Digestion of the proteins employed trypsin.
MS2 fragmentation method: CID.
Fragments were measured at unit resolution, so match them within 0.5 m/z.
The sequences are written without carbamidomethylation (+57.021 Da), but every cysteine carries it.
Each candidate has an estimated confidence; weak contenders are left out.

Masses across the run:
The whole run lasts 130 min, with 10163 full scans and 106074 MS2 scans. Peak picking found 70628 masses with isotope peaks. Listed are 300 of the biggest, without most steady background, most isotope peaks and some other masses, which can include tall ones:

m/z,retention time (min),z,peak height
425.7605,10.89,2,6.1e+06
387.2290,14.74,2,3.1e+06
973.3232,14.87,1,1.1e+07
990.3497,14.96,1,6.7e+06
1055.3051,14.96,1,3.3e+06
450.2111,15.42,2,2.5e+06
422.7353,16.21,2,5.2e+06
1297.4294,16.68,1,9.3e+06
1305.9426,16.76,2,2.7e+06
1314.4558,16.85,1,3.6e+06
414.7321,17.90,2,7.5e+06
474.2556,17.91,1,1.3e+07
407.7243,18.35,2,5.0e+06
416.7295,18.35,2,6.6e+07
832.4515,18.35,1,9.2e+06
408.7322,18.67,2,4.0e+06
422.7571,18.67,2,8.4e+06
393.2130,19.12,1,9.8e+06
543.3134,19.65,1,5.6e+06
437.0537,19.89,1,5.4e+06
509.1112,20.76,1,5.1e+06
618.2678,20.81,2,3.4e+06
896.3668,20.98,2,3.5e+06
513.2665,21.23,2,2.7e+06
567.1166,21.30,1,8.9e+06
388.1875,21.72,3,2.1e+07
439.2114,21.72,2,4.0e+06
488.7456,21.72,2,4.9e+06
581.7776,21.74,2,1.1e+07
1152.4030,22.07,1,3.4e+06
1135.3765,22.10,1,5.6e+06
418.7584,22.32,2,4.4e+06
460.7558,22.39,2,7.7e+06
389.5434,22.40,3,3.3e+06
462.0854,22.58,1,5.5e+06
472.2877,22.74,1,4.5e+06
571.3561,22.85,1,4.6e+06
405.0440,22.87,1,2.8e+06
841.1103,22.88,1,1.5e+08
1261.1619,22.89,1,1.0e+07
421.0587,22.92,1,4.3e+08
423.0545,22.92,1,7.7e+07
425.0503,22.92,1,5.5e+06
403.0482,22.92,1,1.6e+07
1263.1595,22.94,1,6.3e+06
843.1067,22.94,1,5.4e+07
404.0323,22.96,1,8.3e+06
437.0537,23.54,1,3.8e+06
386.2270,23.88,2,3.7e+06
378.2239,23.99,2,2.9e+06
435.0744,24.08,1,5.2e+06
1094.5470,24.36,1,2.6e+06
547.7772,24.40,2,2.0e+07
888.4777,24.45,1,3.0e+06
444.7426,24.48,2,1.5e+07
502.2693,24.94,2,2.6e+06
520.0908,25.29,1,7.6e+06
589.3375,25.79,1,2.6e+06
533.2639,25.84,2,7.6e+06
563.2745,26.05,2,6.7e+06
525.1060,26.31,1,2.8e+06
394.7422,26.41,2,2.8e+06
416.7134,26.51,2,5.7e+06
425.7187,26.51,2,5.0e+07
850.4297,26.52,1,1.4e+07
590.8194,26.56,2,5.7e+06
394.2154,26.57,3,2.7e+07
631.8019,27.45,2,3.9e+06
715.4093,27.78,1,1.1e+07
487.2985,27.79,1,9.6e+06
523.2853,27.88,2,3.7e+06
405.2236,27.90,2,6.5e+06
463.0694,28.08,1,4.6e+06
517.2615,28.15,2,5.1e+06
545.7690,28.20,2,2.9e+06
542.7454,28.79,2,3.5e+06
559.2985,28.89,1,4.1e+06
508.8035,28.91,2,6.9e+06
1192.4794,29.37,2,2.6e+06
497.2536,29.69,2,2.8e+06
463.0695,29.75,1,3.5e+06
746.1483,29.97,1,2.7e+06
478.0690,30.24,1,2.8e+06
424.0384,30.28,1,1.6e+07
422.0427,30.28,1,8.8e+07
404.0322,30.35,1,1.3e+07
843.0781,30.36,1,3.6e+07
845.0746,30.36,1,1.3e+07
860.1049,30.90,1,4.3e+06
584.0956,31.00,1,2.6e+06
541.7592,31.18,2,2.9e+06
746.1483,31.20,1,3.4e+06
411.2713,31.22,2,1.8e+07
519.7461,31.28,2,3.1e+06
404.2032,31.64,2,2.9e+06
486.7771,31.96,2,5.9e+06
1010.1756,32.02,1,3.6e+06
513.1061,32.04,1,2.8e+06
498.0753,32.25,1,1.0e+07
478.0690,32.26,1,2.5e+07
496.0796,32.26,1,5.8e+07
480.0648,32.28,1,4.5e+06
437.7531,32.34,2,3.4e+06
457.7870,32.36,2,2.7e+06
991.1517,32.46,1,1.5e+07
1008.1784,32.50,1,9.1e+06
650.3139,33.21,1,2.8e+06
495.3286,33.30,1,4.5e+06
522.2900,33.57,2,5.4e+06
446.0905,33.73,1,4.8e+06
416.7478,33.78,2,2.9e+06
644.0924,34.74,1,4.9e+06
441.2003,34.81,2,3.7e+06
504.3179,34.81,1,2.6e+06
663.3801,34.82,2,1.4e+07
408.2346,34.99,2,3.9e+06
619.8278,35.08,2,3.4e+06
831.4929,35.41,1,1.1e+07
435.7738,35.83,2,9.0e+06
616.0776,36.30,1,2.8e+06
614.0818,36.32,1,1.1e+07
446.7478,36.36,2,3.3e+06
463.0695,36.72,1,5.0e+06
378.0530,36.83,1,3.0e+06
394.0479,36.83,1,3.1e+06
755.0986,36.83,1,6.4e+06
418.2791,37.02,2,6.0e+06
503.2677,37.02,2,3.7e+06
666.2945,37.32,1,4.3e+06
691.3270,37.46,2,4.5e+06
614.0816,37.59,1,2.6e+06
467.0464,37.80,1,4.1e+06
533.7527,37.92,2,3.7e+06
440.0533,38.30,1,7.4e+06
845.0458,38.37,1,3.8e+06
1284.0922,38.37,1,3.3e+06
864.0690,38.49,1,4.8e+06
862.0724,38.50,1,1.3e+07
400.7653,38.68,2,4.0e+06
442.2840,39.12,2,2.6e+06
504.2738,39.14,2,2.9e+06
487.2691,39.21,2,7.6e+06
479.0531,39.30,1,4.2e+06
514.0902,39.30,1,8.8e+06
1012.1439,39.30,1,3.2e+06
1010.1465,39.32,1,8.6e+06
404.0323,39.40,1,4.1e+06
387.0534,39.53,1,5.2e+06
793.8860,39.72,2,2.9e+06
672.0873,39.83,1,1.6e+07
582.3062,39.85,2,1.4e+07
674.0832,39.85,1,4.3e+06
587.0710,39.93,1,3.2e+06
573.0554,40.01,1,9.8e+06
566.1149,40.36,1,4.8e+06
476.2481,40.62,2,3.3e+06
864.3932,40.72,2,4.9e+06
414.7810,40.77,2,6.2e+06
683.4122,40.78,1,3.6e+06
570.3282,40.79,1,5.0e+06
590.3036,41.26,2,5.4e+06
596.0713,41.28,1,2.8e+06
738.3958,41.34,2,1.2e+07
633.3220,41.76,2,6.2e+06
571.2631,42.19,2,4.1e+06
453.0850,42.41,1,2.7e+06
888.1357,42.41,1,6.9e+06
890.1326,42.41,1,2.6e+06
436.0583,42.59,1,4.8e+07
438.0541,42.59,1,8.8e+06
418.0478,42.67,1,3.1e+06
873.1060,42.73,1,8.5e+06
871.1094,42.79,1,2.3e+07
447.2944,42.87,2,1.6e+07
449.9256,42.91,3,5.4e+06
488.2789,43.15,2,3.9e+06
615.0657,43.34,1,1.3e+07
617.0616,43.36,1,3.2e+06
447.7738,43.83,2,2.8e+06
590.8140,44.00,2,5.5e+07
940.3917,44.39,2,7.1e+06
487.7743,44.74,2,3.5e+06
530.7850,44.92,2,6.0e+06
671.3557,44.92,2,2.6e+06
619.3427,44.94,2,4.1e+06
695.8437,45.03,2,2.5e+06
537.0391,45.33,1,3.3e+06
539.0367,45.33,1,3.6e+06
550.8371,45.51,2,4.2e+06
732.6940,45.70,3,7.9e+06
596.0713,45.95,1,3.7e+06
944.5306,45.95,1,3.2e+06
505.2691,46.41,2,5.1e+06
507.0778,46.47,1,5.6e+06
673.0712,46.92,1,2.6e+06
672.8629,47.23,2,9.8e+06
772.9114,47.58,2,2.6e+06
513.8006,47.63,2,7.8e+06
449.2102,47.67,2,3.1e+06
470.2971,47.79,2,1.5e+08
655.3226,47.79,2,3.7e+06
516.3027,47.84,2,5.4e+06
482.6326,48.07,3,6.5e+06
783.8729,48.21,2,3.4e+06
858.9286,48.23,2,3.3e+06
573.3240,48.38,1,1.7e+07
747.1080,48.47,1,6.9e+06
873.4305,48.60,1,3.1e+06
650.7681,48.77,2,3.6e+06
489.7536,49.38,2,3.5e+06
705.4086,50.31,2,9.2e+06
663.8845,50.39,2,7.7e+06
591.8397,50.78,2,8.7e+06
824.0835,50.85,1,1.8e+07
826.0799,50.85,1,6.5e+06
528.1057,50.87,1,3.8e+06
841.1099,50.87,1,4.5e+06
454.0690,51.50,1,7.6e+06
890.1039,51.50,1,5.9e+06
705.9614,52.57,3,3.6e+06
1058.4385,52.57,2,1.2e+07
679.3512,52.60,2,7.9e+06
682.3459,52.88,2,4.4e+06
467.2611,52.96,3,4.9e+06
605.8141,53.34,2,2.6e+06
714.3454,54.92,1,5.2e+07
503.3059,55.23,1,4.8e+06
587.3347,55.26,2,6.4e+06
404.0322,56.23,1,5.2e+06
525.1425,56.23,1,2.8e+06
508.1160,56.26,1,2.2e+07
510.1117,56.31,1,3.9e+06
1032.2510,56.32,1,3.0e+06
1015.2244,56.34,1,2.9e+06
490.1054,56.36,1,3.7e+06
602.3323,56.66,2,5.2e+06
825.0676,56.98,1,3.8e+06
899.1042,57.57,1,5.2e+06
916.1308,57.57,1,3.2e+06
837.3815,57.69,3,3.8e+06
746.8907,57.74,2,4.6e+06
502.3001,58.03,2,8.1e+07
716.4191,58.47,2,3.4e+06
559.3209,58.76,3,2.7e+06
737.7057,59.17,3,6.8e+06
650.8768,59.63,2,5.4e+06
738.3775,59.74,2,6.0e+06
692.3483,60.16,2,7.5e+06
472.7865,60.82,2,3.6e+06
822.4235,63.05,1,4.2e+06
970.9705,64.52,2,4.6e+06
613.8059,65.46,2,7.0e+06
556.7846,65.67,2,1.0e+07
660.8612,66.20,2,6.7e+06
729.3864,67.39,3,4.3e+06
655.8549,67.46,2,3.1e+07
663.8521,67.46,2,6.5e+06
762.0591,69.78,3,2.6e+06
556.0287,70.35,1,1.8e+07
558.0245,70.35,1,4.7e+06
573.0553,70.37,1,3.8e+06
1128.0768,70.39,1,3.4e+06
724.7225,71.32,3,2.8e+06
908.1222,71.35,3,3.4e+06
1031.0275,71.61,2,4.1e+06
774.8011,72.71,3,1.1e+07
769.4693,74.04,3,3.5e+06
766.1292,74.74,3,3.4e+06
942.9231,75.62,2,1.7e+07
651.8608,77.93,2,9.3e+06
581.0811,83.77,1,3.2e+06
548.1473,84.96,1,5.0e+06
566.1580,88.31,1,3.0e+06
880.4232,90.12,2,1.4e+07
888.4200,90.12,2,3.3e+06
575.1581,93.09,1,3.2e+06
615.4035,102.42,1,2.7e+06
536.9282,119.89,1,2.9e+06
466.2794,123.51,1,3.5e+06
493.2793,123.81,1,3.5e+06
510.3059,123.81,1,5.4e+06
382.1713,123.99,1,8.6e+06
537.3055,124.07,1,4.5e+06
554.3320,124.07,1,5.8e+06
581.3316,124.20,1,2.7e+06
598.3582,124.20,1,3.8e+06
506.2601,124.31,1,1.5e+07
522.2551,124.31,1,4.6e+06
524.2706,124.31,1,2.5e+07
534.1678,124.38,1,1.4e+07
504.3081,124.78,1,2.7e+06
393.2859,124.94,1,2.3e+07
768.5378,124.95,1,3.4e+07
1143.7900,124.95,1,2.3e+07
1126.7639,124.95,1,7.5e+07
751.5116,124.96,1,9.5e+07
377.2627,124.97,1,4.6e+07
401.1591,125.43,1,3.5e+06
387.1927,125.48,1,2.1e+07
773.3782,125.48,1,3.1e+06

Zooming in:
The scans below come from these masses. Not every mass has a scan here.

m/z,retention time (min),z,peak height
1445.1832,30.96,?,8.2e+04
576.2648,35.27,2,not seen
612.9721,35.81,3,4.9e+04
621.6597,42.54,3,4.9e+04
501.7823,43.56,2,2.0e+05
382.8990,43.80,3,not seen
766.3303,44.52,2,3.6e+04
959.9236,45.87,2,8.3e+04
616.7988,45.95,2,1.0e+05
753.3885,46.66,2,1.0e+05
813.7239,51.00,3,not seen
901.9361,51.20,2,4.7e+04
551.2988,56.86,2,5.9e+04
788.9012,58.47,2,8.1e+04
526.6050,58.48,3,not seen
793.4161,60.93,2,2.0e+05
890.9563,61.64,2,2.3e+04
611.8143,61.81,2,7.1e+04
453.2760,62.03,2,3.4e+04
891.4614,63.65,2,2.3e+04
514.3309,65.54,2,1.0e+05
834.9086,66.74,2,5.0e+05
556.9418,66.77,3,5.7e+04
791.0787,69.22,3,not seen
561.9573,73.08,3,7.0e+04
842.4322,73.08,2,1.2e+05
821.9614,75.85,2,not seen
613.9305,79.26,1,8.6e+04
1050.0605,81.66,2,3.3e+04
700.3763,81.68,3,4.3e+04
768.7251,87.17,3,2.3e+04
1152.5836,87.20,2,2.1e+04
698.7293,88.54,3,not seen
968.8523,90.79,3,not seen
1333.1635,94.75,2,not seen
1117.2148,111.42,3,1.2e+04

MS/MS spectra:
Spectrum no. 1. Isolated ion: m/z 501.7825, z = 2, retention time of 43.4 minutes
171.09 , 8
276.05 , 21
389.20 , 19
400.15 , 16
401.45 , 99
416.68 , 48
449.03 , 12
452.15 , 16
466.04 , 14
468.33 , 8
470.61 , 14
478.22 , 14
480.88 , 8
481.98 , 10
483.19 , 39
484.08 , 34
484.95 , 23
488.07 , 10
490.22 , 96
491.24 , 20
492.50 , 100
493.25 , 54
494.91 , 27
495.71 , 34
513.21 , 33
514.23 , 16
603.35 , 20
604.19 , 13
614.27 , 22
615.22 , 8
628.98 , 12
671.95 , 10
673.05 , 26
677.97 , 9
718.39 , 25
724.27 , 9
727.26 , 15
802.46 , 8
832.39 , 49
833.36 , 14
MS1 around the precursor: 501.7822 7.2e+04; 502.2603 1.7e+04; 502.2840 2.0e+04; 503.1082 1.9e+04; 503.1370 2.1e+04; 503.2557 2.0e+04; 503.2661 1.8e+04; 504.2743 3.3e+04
Plausible peptides:
* GLNDITLTR [99%]
Identified fragments: [(492.50, "p-H2O 2+"), (490.22, "y4"), (832.39, "y7"), (416.68, "y7 2+"), (513.21, "b5"), (718.39, "y6"), (614.27, "b6"), (276.05, "y2"), (603.35, "y5"), (491.24, "y4 M+1"), (389.20, "y3"), (400.15, "b4"), (727.26, "b7"), (833.36, "y7 M+1"), (171.09, "b2"), (615.22, "b6 M+1")]

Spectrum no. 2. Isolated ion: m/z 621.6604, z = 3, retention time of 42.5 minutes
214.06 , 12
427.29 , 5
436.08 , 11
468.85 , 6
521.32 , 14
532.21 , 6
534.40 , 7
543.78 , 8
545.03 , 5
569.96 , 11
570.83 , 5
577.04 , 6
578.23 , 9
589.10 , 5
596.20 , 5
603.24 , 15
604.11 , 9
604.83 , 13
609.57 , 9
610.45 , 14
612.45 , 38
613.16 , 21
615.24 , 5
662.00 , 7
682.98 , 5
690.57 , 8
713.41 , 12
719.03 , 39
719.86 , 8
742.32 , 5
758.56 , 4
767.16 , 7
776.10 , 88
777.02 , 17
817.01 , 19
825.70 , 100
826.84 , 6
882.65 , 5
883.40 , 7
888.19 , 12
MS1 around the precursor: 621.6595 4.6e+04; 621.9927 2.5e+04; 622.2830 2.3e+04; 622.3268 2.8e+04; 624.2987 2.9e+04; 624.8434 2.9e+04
Plausible peptides:
* VNVNGGAIAMGHPLGATGAR [99%]
Identified fragments: [(825.70, "y18 2+"), (776.10, "y17 2+"), (719.03, "y16 2+"), (612.45, "b7"), (214.06, "b2"), (569.96, "y12 2+"), (690.57, "y15 2+"), (534.40, "y11 2+"), (662.00, "y14 2+"), (468.85, "y10 2+"), (532.21, "y6"), (742.32, "y8"), (427.29, "b4"), (882.65, "y19 2+")]

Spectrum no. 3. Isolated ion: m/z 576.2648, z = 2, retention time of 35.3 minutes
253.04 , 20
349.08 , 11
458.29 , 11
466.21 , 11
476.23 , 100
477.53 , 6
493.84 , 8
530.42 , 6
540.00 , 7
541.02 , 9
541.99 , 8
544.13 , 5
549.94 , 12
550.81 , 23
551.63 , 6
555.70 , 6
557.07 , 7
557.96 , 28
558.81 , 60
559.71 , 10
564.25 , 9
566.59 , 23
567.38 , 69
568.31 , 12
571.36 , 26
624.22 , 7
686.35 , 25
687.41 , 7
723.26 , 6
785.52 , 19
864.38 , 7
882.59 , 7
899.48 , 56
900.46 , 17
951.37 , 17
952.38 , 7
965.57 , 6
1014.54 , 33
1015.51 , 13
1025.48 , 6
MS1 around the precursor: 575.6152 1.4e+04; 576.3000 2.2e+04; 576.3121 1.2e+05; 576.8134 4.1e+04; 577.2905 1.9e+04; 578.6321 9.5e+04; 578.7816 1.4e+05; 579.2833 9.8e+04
Plausible peptides: no peptide assigned

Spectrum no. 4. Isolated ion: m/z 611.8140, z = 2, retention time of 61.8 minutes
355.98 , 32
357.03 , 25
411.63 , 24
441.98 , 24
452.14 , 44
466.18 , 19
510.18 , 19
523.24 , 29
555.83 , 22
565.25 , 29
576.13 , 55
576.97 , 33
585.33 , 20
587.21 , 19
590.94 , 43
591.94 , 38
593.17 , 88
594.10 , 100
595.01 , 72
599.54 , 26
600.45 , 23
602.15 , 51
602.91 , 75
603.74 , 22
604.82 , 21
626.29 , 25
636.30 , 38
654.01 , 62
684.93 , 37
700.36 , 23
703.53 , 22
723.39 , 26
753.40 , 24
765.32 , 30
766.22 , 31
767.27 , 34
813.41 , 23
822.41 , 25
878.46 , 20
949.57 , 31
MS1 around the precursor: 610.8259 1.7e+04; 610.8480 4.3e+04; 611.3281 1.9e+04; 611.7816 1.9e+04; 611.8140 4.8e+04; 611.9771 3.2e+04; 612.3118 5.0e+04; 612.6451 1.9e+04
Plausible peptides:
* SWALEIANYR [99%]
Identified fragments: [(602.91, "p-H2O 2+"), (452.14, "y3"), (636.30, "y5"), (949.57, "y8"), (765.32, "y6"), (523.24, "y4"), (753.40, "b7-H2O"), (700.36, "b6"), (878.46, "y7"), (587.21, "b5")]

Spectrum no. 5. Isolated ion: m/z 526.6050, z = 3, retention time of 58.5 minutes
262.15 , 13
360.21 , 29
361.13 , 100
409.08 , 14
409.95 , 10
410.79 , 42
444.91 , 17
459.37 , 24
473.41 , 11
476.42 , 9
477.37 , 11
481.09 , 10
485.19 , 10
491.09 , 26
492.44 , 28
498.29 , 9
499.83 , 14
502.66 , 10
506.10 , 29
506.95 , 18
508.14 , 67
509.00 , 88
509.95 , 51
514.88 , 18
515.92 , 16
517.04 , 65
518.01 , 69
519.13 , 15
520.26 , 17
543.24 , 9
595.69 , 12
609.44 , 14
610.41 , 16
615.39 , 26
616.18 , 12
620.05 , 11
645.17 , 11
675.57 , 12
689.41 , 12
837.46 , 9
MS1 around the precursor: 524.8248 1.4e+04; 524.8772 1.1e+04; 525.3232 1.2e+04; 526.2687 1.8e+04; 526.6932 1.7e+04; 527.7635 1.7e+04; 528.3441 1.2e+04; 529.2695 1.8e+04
Plausible peptides:
* LLDTVFADQDVANR via the M+1 peak [70%]
Identified fragments: [(518.01, "y9 2+"), (360.21, "y3"), (459.37, "y4"), (444.91, "y8 2+"), (409.08, "y7 2+"), (609.44, "b11 2+ or y11-H2O 2+"), (689.41, "b6"), (645.17, "b12 2+")]

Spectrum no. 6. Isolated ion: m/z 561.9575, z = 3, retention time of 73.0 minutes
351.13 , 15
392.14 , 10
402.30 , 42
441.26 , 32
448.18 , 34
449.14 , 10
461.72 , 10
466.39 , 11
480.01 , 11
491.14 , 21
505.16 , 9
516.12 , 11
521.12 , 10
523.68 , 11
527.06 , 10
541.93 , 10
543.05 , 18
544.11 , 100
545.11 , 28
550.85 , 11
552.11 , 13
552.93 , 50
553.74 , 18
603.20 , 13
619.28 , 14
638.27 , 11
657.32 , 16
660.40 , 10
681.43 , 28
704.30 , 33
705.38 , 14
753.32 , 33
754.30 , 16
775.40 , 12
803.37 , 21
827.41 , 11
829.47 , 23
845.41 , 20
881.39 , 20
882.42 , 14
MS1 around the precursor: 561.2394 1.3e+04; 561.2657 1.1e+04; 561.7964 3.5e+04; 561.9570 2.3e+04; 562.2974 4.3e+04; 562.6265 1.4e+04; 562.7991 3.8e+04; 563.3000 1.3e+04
Plausible peptides:
* VQISEFVQDFSGTVK [90%]
Identified fragments: [(402.30, "b7 2+"), (753.32, "y7"), (704.30, "b6"), (441.26, "y8 2+"), (803.37, "b7"), (491.14, "y5"), (881.39, "y8"), (754.30, "y7 M+1"), (705.38, "b6 M+1"), (882.42, "y8 M+1"), (523.68, "b9 2+"), (638.27, "y6"), (466.39, "b8 2+"), (660.40, "b12-H2O 2+")]

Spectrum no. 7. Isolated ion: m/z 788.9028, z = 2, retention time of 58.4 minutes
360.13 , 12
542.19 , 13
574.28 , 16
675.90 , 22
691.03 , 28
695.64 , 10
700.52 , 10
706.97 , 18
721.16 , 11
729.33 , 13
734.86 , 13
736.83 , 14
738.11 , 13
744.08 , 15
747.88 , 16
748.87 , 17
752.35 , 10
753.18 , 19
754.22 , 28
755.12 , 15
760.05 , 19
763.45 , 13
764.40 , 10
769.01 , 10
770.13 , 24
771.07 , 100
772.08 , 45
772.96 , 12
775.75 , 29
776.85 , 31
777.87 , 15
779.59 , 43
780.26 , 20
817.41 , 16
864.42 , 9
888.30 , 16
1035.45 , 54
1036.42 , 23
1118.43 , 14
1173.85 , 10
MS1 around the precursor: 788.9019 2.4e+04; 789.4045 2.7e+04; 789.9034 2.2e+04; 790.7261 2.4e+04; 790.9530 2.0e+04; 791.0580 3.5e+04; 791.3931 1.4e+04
Plausible peptides:
* LLDTVFADQDVANR [99%]
Identified fragments: [(1035.45, "y9"), (779.59, "p-H2O 2+"), (1036.42, "y9 M+1"), (675.90, "y12 2+"), (888.30, "y8"), (817.41, "y7"), (574.28, "y5"), (1118.43, "b10"), (542.19, "b5"), (360.13, "y3")]

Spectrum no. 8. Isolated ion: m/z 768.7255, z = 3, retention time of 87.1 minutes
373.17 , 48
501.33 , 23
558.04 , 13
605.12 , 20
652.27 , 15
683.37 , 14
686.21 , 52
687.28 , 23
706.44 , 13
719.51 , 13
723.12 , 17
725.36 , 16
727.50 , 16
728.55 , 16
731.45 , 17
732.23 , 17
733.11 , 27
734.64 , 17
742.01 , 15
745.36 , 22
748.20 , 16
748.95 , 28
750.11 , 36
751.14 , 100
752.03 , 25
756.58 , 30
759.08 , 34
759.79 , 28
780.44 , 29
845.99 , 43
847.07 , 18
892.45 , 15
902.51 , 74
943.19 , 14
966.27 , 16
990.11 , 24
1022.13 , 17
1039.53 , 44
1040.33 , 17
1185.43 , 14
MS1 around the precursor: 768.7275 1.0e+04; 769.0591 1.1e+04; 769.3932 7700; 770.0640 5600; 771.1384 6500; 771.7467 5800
Plausible peptides:
* IIYGDYYTPVVQFMLQPEK [90%]
Identified fragments: [(902.51, "b15 2+"), (373.17, "y3"), (1039.53, "y17 2+"), (845.99, "b14 2+"), (780.44, "b13 2+"), (501.33, "y4"), (745.36, "y6"), (725.36, "b6"), (892.45, "y7"), (1185.43, "b10")]

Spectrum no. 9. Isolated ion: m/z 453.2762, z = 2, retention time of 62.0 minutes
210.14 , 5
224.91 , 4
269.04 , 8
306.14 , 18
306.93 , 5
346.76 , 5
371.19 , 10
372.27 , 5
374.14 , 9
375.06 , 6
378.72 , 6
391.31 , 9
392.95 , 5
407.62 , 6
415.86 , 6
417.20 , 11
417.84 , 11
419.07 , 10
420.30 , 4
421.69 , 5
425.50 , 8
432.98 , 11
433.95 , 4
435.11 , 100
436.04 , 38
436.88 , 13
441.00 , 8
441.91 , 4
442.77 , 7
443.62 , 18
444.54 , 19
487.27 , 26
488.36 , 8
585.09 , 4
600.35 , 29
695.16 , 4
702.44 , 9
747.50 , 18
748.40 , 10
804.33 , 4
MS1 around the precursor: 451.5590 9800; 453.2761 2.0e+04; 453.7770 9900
Plausible peptides:
* TGFLGLIGK [99%]
Identified fragments: [(600.35, "y6"), (487.27, "y5"), (444.54, "p-H2O 2+"), (747.50, "y7"), (306.14, "b3"), (748.40, "y7 M+1"), (374.14, "y7 2+"), (702.44, "b7"), (488.36, "y5 M+1")]

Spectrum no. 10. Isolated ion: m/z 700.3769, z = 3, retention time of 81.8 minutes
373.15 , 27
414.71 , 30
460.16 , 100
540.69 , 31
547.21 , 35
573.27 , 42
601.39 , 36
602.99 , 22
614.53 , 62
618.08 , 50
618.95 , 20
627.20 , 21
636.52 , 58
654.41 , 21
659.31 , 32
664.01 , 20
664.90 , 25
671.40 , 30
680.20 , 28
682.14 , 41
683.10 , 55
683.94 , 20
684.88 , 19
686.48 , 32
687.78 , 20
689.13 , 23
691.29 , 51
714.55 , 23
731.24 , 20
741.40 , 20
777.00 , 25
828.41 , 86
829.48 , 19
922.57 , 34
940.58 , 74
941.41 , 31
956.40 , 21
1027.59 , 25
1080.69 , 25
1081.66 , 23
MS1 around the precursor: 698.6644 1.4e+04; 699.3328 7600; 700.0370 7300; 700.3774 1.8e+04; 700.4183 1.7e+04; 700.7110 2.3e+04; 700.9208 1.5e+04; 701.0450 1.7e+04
Plausible peptides:
* LNTSAAILEVMGAPLAGTDVR [90%]
Identified fragments: [(828.41, "y8"), (636.52, "b13 2+"), (618.08, "y6"), (547.21, "y5"), (671.40, "b7"), (414.71, "y8 2+"), (777.00, "b16 2+"), (627.20, "b13-H2O 2+"), (654.41, "b7-NH3"), (956.40, "y10"), (741.40, "b15 2+"), (618.95, "y6 M+1"), (731.24, "y7"), (829.48, "y8 M+1")]

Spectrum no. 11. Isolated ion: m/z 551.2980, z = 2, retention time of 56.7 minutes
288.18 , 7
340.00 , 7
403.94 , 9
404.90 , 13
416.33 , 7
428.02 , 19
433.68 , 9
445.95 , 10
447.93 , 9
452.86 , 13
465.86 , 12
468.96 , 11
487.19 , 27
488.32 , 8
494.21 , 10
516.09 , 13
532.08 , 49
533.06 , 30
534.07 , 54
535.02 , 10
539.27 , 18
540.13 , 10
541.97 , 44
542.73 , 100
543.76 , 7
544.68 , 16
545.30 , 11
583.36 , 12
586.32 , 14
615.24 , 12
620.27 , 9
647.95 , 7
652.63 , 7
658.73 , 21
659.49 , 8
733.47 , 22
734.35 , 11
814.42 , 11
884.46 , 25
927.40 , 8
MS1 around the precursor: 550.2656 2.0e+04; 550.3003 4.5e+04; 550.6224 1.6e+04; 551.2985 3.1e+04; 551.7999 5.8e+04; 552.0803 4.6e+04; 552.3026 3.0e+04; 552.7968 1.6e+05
Plausible peptides:
* DATDLVAQLR [99%]
Identified fragments: [(542.73, "p-H2O 2+"), (487.19, "y4"), (586.32, "y5"), (516.09, "b5"), (615.24, "b6"), (814.42, "y7"), (488.32, "y4 M+1"), (927.40, "b9"), (288.18, "y2"), (416.33, "y3")]

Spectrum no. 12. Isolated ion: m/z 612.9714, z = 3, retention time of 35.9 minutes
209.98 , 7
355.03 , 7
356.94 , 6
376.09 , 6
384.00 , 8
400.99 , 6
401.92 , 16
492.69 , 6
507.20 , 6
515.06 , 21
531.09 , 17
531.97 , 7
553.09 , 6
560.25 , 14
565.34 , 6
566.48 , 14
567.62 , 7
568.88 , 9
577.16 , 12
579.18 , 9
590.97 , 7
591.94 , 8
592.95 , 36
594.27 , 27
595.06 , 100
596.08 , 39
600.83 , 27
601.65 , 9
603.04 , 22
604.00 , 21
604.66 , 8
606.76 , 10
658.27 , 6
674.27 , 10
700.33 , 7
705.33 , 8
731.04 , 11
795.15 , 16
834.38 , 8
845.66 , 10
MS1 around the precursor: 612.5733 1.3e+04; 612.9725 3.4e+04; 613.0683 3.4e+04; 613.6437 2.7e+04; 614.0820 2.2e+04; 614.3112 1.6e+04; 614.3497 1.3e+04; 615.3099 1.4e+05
Plausible peptides:
* SRVDEISSQESELQTK via the M+1 peak [85%]
Identified fragments: [(600.83, "b11-H2O 2+"), (795.15, "b14 2+"), (566.48, "b10 2+"), (731.04, "b13 2+"), (845.66, "b15 2+"), (606.76, "p-H2O 3+"), (674.27, "b12 2+"), (568.88, "y10 2+"), (705.33, "y6"), (834.38, "y7"), (700.33, "b6"), (376.09, "y3")]

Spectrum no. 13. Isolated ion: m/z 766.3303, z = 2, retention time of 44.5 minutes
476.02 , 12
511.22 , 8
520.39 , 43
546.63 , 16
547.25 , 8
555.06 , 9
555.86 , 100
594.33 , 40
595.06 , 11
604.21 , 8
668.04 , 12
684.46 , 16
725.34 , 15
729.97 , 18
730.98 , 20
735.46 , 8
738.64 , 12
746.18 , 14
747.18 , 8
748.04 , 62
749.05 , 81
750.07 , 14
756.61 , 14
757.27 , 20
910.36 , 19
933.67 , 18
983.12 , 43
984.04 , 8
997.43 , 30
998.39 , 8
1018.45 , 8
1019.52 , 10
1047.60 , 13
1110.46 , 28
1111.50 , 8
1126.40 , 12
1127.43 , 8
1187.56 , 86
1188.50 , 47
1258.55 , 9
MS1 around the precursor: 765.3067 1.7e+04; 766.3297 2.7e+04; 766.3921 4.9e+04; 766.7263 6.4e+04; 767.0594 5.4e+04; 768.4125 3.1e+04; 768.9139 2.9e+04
Plausible peptides:
* EYIESGDTDEAFR [90%]
Identified fragments: [(594.33, "a5"), (997.43, "y9"), (757.27, "p-H2O 2+"), (910.36, "y8"), (1126.40, "y10"), (604.21, "b5-H2O"), (998.39, "y9 M+1"), (1127.43, "y10 M+1")]

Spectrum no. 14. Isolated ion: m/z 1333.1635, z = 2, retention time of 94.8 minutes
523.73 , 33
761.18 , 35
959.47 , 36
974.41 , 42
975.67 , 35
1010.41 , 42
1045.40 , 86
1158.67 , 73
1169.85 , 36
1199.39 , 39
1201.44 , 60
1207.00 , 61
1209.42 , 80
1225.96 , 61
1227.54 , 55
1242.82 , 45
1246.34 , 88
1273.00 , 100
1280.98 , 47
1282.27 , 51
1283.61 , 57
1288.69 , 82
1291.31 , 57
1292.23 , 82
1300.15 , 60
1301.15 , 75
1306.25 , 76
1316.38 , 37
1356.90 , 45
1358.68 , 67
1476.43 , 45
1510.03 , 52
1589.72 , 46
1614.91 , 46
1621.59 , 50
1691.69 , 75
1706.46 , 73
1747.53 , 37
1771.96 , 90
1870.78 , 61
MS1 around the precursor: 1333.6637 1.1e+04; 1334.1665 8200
Plausible peptides:
* SQDYDIGDGTTGVVVLAGSLLEQAEK [60%]
Identified fragments: [(1771.96, "y18"), (1045.40, "y10"), (1691.69, "b17"), (1158.67, "y11"), (1356.90, "y13"), (974.41, "y9"), (761.18, "b7-H2O")]

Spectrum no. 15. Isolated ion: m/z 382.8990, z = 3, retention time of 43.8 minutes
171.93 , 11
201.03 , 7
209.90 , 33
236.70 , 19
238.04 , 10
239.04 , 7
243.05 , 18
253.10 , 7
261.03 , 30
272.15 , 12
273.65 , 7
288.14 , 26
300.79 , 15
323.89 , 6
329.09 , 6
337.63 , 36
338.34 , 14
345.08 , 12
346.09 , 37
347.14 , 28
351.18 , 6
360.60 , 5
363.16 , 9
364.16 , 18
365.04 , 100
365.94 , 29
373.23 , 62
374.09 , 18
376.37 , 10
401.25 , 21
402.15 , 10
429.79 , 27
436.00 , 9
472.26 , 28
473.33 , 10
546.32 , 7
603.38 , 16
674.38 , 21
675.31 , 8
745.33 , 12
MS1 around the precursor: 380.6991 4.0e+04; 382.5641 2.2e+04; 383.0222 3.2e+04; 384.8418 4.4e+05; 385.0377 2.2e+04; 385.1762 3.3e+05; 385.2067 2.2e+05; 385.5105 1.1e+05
Plausible peptides:
* RIFEGAALLR via the M+1 peak [99%]
Identified fragments: [(365.04, "y7 2+"), (373.23, "b7 2+"), (337.63, "b6 2+"), (472.26, "y4"), (429.79, "b8 2+ or y8-H2O 2+"), (288.14, "y2"), (674.38, "b6"), (401.25, "y3"), (236.70, "y4 2+"), (364.16, "b7-H2O 2+"), (603.38, "b5"), (300.79, "y6 2+"), (745.33, "b7"), (272.15, "y5 2+"), (473.33, "y4 M+1"), (675.31, "b6 M+1"), (273.65, "b4 2+"), (253.10, "b2-NH3"), (201.03, "y3 2+"), (546.32, "b4")]

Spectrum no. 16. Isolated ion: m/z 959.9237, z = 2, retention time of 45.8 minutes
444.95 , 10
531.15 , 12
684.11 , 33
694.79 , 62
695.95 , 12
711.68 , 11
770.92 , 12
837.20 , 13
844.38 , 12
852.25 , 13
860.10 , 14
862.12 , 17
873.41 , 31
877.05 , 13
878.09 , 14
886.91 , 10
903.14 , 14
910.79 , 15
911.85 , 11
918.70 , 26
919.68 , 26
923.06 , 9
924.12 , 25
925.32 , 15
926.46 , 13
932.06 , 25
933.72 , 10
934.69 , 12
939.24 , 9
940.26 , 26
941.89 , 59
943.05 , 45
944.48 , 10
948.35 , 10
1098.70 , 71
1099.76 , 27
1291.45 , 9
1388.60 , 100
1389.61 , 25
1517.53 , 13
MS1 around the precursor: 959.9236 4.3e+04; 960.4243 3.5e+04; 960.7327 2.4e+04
Plausible peptides:
* TSNVEPPEFGAAADGDADR [60%]
Identified fragments: [(1388.60, "y14"), (694.79, "y14 2+"), (1389.61, "y14 M+1"), (837.20, "b8-NH3"), (1517.53, "y15"), (844.38, "y9-NH3"), (531.15, "b5"), (1291.45, "y13")]

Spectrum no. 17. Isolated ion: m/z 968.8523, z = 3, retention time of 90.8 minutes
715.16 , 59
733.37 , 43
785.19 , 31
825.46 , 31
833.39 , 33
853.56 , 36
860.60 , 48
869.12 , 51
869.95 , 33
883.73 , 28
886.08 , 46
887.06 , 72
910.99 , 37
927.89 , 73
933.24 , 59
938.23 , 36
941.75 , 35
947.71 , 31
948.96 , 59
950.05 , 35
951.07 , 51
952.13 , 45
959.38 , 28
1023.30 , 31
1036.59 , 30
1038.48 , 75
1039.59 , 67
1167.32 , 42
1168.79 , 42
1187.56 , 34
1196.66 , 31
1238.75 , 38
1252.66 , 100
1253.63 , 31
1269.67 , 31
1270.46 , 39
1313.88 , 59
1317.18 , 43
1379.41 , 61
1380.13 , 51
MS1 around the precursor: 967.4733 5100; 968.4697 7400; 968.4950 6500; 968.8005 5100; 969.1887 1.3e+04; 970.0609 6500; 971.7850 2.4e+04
Plausible peptides:
* MVLAASGLEHDELVSIAEPLLSDLPGVK via the M+1 peak [90%]
Identified fragments: [(1252.66, "b24 2+"), (1038.48, "y10"), (1379.41, "b27 2+"), (715.16, "y7"), (933.24, "b18 2+"), (869.12, "b17 2+"), (733.37, "b14 2+"), (1167.32, "y11"), (1238.75, "y12"), (833.39, "b16 2+")]

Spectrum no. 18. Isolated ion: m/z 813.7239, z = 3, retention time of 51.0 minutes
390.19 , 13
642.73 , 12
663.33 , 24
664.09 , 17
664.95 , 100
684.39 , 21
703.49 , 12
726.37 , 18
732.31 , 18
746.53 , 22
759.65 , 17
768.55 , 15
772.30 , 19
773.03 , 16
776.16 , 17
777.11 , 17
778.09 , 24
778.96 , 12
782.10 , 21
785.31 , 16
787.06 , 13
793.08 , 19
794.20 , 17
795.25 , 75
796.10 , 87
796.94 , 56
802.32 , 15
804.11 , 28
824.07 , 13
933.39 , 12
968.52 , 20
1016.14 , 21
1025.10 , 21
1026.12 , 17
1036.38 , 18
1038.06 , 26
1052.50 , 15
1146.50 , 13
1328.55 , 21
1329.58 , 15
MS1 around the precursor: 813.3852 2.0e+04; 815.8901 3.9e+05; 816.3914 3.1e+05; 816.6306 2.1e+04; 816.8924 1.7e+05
Plausible peptides:
* IGRPATTGADMDTVTTM(ox)EAINEK via the M+1 peak [50%]
* IGRPATTGADM(ox)DTVTTMEAINEK via the M+1 peak [25%]
Positional isomers that this scan does not fully resolve.
Identified fragments for the leading candidate: [(795.25, "b16 2+"), (684.39, "y12 2+"), (1016.14, "b20-H2O 2+"), (1025.10, "b20 2+"), (968.52, "b19 2+"), (1052.50, "y9"), (1146.50, "b22 2+"), (390.19, "y3"), (933.39, "y8-H2O or b18 2+"), (703.49, "y6")]

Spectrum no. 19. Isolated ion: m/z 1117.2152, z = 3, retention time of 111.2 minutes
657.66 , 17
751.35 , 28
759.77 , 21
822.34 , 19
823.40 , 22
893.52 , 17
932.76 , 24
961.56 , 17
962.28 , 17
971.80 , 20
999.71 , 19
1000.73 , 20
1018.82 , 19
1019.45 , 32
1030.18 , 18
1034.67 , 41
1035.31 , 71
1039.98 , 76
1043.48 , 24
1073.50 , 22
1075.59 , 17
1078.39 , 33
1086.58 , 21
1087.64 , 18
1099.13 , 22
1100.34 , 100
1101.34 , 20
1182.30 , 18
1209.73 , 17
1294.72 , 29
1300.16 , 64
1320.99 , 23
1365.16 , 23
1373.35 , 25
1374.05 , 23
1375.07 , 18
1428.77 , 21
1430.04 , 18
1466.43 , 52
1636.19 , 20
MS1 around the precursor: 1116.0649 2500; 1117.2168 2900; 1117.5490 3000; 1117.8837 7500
Plausible peptides:
* FVDDPQTEGIVLIGEIGGTAEEDAAAFIQESK [60%]
Identified fragments: [(1300.16, "b26 2+"), (751.35, "y6"), (1374.05, "b27 2+"), (971.80, "b19 2+"), (1018.82, "y20 2+"), (822.34, "y7"), (1430.04, "b28 2+"), (962.28, "y19 2+"), (1209.73, "y24 2+"), (893.52, "y8")]

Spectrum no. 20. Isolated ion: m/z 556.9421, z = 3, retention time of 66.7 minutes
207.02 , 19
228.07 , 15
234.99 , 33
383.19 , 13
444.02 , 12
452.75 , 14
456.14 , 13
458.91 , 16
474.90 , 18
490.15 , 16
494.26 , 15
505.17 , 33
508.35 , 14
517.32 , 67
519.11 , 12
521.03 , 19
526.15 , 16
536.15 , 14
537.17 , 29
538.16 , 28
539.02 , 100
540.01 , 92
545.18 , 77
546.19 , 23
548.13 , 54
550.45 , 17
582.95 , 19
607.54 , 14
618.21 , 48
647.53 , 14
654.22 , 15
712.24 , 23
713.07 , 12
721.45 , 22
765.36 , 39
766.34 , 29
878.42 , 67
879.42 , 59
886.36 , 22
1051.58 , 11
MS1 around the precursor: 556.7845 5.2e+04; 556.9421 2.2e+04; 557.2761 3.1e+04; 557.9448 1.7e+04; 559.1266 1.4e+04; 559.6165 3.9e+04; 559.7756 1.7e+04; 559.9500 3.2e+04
Plausible peptides:
* NLEVPTYSFLEDNK [90%]
Identified fragments: [(517.32, "b9-H2O 2+"), (618.21, "y5"), (765.36, "y6"), (505.17, "y4"), (886.36, "b8-H2O"), (721.45, "y12 2+"), (582.95, "b10 2+"), (526.15, "b9 2+"), (654.22, "b6"), (228.07, "b2"), (508.35, "y8 2+"), (607.54, "y10 2+"), (452.75, "b8 2+"), (647.53, "b11 2+"), (536.15, "b5-NH3"), (456.14, "b4"), (383.19, "y6 2+"), (1051.58, "b9")]

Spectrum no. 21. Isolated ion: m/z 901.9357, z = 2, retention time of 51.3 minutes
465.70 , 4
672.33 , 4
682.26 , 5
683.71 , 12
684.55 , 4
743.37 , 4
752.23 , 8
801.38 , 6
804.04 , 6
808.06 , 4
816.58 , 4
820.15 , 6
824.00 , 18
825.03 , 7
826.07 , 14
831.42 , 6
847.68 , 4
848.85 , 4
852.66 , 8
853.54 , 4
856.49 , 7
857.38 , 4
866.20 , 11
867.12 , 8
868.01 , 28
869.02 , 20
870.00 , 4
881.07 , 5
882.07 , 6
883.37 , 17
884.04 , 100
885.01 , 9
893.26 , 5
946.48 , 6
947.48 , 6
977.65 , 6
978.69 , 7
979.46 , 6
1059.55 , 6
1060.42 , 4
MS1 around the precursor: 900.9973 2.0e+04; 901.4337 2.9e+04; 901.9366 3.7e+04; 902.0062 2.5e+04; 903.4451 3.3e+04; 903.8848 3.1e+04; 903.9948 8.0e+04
Plausible peptides:
* AVDDGADVIDCPVQVTK via the M+1 peak [75%]
Identified fragments: [(866.20, "y16 2+"), (856.49, "b9"), (946.48, "y8"), (1059.55, "y9"), (831.42, "y7"), (1060.42, "y9 M+1"), (743.37, "b8"), (857.38, "b9 M+1")]

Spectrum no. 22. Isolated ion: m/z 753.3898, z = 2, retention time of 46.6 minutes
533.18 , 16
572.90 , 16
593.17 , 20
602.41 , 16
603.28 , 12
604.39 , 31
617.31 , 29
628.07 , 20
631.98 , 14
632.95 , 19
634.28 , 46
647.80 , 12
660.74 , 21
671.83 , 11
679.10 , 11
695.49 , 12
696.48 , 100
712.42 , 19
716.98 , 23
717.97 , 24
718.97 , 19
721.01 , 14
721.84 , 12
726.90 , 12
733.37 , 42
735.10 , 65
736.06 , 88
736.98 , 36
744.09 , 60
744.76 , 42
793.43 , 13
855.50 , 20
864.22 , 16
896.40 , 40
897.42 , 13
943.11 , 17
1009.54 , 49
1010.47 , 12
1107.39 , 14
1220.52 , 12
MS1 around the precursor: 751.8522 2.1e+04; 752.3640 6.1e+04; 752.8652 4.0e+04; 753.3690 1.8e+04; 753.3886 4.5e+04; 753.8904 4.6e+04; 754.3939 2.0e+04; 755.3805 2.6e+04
Plausible peptides:
* NPGNNLYVTGLSTR [99%]
Identified fragments: [(696.48, "y13 2+"), (744.09, "p-H2O 2+"), (1009.54, "y9"), (634.28, "y6"), (733.37, "y7"), (896.40, "y8"), (617.31, "y6-NH3"), (593.17, "b6-NH3"), (533.18, "y5"), (897.42, "y8 M+1"), (1220.52, "y11-NH3"), (1010.47, "y9 M+1"), (647.80, "y12 2+")]

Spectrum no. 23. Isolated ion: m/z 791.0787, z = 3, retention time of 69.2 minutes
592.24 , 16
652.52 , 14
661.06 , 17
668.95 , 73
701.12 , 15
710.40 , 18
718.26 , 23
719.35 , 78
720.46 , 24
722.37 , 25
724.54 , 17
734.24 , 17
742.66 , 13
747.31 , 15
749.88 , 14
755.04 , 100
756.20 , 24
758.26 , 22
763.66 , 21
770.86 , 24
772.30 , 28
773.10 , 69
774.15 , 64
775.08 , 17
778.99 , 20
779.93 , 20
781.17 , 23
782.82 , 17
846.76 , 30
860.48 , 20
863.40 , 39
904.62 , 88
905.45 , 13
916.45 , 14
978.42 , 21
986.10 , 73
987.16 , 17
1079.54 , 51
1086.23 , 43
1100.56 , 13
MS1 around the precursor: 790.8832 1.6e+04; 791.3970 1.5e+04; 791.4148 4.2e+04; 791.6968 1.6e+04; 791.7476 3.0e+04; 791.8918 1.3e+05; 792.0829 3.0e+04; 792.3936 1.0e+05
Plausible peptides:
* SLSLYDIAATPGVAADVSHINTR [90%]
Identified fragments: [(755.04, "y15 2+"), (904.62, "y18 2+"), (719.35, "y14 2+"), (668.95, "y13 2+"), (986.10, "y19 2+"), (1086.23, "y21 2+"), (863.40, "b8"), (710.40, "y6-NH3 or y14-H2O 2+"), (724.54, "y21 3+"), (916.45, "b9-H2O")]

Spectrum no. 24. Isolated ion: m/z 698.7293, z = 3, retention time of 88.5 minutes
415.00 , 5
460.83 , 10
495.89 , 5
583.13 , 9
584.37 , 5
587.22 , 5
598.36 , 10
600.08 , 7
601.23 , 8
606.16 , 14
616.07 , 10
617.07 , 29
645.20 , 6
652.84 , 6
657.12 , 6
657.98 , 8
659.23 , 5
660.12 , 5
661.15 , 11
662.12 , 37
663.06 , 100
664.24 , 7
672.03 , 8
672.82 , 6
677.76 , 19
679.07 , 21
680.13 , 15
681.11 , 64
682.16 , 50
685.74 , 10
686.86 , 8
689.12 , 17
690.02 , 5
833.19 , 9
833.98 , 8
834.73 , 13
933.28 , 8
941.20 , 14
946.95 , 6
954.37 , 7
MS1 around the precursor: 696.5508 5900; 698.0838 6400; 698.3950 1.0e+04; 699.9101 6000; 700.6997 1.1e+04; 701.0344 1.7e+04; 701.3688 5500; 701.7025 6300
Plausible peptides: no reliable match

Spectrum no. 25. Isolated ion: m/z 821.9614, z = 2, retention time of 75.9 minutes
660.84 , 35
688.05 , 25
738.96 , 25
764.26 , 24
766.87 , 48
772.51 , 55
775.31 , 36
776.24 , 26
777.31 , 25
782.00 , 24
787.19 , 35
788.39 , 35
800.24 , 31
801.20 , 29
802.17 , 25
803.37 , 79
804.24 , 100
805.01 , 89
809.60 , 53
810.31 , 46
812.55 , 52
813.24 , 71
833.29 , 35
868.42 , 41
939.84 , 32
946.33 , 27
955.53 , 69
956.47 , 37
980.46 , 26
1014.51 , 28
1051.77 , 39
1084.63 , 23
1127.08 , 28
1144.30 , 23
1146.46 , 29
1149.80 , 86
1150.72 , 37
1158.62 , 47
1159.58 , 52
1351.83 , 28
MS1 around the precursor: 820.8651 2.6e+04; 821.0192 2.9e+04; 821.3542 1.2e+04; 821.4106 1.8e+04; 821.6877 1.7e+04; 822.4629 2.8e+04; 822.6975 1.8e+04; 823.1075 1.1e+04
Plausible peptides:
* YQGPEISPLVGILTR [85%]
Identified fragments: [(813.24, "p-H2O 2+"), (955.53, "y9"), (868.42, "y8"), (956.47, "y9 M+1"), (775.31, "b7"), (1351.83, "y13"), (688.05, "b6"), (1084.63, "b10")]

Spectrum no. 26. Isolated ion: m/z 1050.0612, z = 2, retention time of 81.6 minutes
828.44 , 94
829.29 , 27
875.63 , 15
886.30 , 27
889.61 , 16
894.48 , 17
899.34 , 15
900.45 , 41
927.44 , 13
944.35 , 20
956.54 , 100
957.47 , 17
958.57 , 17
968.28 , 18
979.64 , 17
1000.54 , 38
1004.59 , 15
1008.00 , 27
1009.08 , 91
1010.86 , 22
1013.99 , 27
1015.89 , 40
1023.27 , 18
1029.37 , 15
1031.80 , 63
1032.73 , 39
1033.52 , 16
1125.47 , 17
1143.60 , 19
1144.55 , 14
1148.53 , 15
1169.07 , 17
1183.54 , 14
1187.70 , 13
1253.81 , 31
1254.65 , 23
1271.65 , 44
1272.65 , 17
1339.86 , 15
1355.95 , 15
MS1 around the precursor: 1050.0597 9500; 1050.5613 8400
Plausible peptides:
* LNTSAAILEVMGAPLAGTDVR [60%]
Identified fragments: [(956.54, "y10"), (828.44, "y8"), (1271.65, "b13"), (829.29, "y8 M+1"), (1143.60, "b11"), (957.47, "y10 M+1"), (1272.65, "b13 M+1"), (899.34, "y9"), (1144.55, "b11 M+1"), (1183.54, "b12-NH3")]

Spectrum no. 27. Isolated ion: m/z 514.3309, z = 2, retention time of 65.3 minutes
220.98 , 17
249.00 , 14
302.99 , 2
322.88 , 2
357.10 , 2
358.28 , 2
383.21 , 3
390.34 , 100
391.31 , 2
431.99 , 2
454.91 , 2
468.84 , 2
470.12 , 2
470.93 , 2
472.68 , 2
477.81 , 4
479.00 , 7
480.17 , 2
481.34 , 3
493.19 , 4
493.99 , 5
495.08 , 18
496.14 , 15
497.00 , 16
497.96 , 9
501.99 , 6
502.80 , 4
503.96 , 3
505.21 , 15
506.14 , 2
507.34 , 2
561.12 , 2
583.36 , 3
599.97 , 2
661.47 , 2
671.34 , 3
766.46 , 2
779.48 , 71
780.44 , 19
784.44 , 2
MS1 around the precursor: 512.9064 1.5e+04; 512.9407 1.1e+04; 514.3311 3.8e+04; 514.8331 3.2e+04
Plausible peptides:
* TFPVILLPK [60%]
Identified fragments: [(390.34, "y7 2+"), (779.48, "y7"), (780.44, "y7 M+1"), (220.98, "a2"), (505.21, "p-H2O 2+"), (249.00, "b2"), (671.34, "b6"), (583.36, "y5"), (357.10, "y3"), (784.44, "b7"), (766.46, "b7-H2O")]

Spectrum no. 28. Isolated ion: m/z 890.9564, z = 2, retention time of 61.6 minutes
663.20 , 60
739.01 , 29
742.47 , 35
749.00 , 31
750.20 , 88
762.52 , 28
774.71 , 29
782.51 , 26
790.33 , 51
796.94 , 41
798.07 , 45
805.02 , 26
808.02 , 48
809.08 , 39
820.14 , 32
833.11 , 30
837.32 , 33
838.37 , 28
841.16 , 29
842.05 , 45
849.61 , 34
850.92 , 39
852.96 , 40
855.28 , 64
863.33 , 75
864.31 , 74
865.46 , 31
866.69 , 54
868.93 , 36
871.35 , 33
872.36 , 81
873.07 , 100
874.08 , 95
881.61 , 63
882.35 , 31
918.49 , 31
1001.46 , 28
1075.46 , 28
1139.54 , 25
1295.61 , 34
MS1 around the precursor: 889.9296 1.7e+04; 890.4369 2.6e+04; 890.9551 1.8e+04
Plausible peptides:
* VLFTSDAALLSSQDTGR [90%]
Identified fragments: [(750.20, "y7"), (863.33, "y8"), (881.61, "p-H2O 2+"), (663.20, "y6 or b6"), (918.49, "b9"), (841.16, "y16 2+")]

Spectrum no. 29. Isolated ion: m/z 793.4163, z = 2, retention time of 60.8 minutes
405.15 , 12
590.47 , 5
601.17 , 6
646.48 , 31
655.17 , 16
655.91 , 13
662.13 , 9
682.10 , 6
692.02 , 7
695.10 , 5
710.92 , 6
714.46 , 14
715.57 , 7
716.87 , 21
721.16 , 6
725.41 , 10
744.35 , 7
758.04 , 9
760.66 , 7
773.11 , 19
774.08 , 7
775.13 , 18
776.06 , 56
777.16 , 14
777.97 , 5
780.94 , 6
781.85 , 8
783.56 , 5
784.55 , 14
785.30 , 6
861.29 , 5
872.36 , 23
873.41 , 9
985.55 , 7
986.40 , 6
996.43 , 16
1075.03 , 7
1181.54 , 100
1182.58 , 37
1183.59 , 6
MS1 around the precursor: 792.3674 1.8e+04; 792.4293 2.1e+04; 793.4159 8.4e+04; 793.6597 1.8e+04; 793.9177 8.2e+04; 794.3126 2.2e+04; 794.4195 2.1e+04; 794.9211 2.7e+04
Plausible peptides:
* YLQPVIFNTYEAK [90%]
Identified fragments: [(1181.54, "y10"), (1182.58, "y10 M+1"), (646.48, "y11-H2O 2+"), (872.36, "y7"), (714.46, "b6"), (784.55, "p-H2O 2+"), (405.15, "b3"), (725.41, "y6"), (873.41, "y7 M+1"), (715.57, "b6 M+1"), (985.55, "y8"), (601.17, "b5"), (861.29, "b7")]

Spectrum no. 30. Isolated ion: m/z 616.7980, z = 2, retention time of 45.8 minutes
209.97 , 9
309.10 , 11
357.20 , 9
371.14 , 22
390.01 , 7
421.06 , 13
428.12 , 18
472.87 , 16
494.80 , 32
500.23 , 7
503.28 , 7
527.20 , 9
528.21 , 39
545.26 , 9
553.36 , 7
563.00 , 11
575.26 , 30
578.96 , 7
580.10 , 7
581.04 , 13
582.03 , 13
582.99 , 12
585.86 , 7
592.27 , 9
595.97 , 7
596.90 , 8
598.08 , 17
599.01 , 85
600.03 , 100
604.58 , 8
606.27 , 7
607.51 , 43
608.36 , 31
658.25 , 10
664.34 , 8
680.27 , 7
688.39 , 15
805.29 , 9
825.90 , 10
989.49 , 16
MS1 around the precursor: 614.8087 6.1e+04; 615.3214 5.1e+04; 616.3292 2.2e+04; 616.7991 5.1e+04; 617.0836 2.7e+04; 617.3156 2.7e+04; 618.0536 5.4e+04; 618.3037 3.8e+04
Plausible peptides:
* NESTLIFGSQH [99%]
Identified fragments: [(607.51, "p-H2O 2+"), (528.21, "b5-NH3"), (575.26, "y5"), (371.14, "y3"), (428.12, "y4"), (989.49, "y9"), (688.39, "y6"), (658.25, "b6"), (805.29, "b7"), (545.26, "b5"), (527.20, "b5-H2O")]

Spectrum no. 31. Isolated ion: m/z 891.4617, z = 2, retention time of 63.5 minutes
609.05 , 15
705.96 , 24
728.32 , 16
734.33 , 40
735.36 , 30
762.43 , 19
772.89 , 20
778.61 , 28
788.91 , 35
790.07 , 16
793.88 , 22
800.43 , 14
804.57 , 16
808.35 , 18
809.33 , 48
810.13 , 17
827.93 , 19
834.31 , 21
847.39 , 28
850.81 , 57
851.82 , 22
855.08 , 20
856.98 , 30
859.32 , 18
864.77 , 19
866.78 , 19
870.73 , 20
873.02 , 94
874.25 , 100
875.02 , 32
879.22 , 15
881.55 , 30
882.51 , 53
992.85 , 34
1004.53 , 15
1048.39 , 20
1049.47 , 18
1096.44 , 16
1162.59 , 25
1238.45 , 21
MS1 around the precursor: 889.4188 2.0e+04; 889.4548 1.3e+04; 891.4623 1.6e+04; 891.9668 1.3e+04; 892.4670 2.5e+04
Plausible peptides:
* LLYTEDSLISNAVSEK [90%]
Identified fragments: [(882.51, "p-H2O 2+"), (734.33, "y7"), (735.36, "b6"), (847.39, "y8"), (778.61, "y14 2+"), (1162.59, "y11"), (1048.39, "b9")]

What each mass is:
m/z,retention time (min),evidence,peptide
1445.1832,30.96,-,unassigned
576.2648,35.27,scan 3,unassigned
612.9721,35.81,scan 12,SRVDEISSQESELQTK via the M+1 peak
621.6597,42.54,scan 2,VNVNGGAIAMGHPLGATGAR
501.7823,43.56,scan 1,GLNDITLTR
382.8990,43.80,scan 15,RIFEGAALLR via the M+1 peak
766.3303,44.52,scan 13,EYIESGDTDEAFR
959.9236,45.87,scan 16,TSNVEPPEFGAAADGDADR (uncertain)
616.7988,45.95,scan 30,NESTLIFGSQH
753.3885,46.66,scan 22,NPGNNLYVTGLSTR
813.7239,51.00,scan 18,IGRPATTGADMDTVTTM(ox)EAINEK via the M+1 peak (uncertain)
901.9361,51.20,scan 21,AVDDGADVIDCPVQVTK via the M+1 peak (uncertain)
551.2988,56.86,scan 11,DATDLVAQLR
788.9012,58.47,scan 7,LLDTVFADQDVANR
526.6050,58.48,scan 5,LLDTVFADQDVANR via the M+1 peak (uncertain)
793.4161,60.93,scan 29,YLQPVIFNTYEAK
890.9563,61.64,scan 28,VLFTSDAALLSSQDTGR
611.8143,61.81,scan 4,SWALEIANYR
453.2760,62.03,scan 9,TGFLGLIGK
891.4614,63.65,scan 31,LLYTEDSLISNAVSEK
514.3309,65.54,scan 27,TFPVILLPK (uncertain)
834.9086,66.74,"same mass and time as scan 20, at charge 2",NLEVPTYSFLEDNK
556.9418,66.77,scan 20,NLEVPTYSFLEDNK
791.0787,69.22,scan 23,SLSLYDIAATPGVAADVSHINTR
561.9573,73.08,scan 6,VQISEFVQDFSGTVK
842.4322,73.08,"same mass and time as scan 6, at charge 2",VQISEFVQDFSGTVK
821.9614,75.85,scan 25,YQGPEISPLVGILTR
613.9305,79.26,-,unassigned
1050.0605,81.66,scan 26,LNTSAAILEVMGAPLAGTDVR (uncertain)
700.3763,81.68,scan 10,LNTSAAILEVMGAPLAGTDVR
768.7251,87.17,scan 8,IIYGDYYTPVVQFMLQPEK
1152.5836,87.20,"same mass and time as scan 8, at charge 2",IIYGDYYTPVVQFMLQPEK
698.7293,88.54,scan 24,unassigned
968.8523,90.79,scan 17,MVLAASGLEHDELVSIAEPLLSDLPGVK via the M+1 peak
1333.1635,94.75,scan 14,SQDYDIGDGTTGVVVLAGSLLEQAEK (uncertain)
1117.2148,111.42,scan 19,FVDDPQTEGIVLIGEIGGTAEEDAAAFIQESK (uncertain)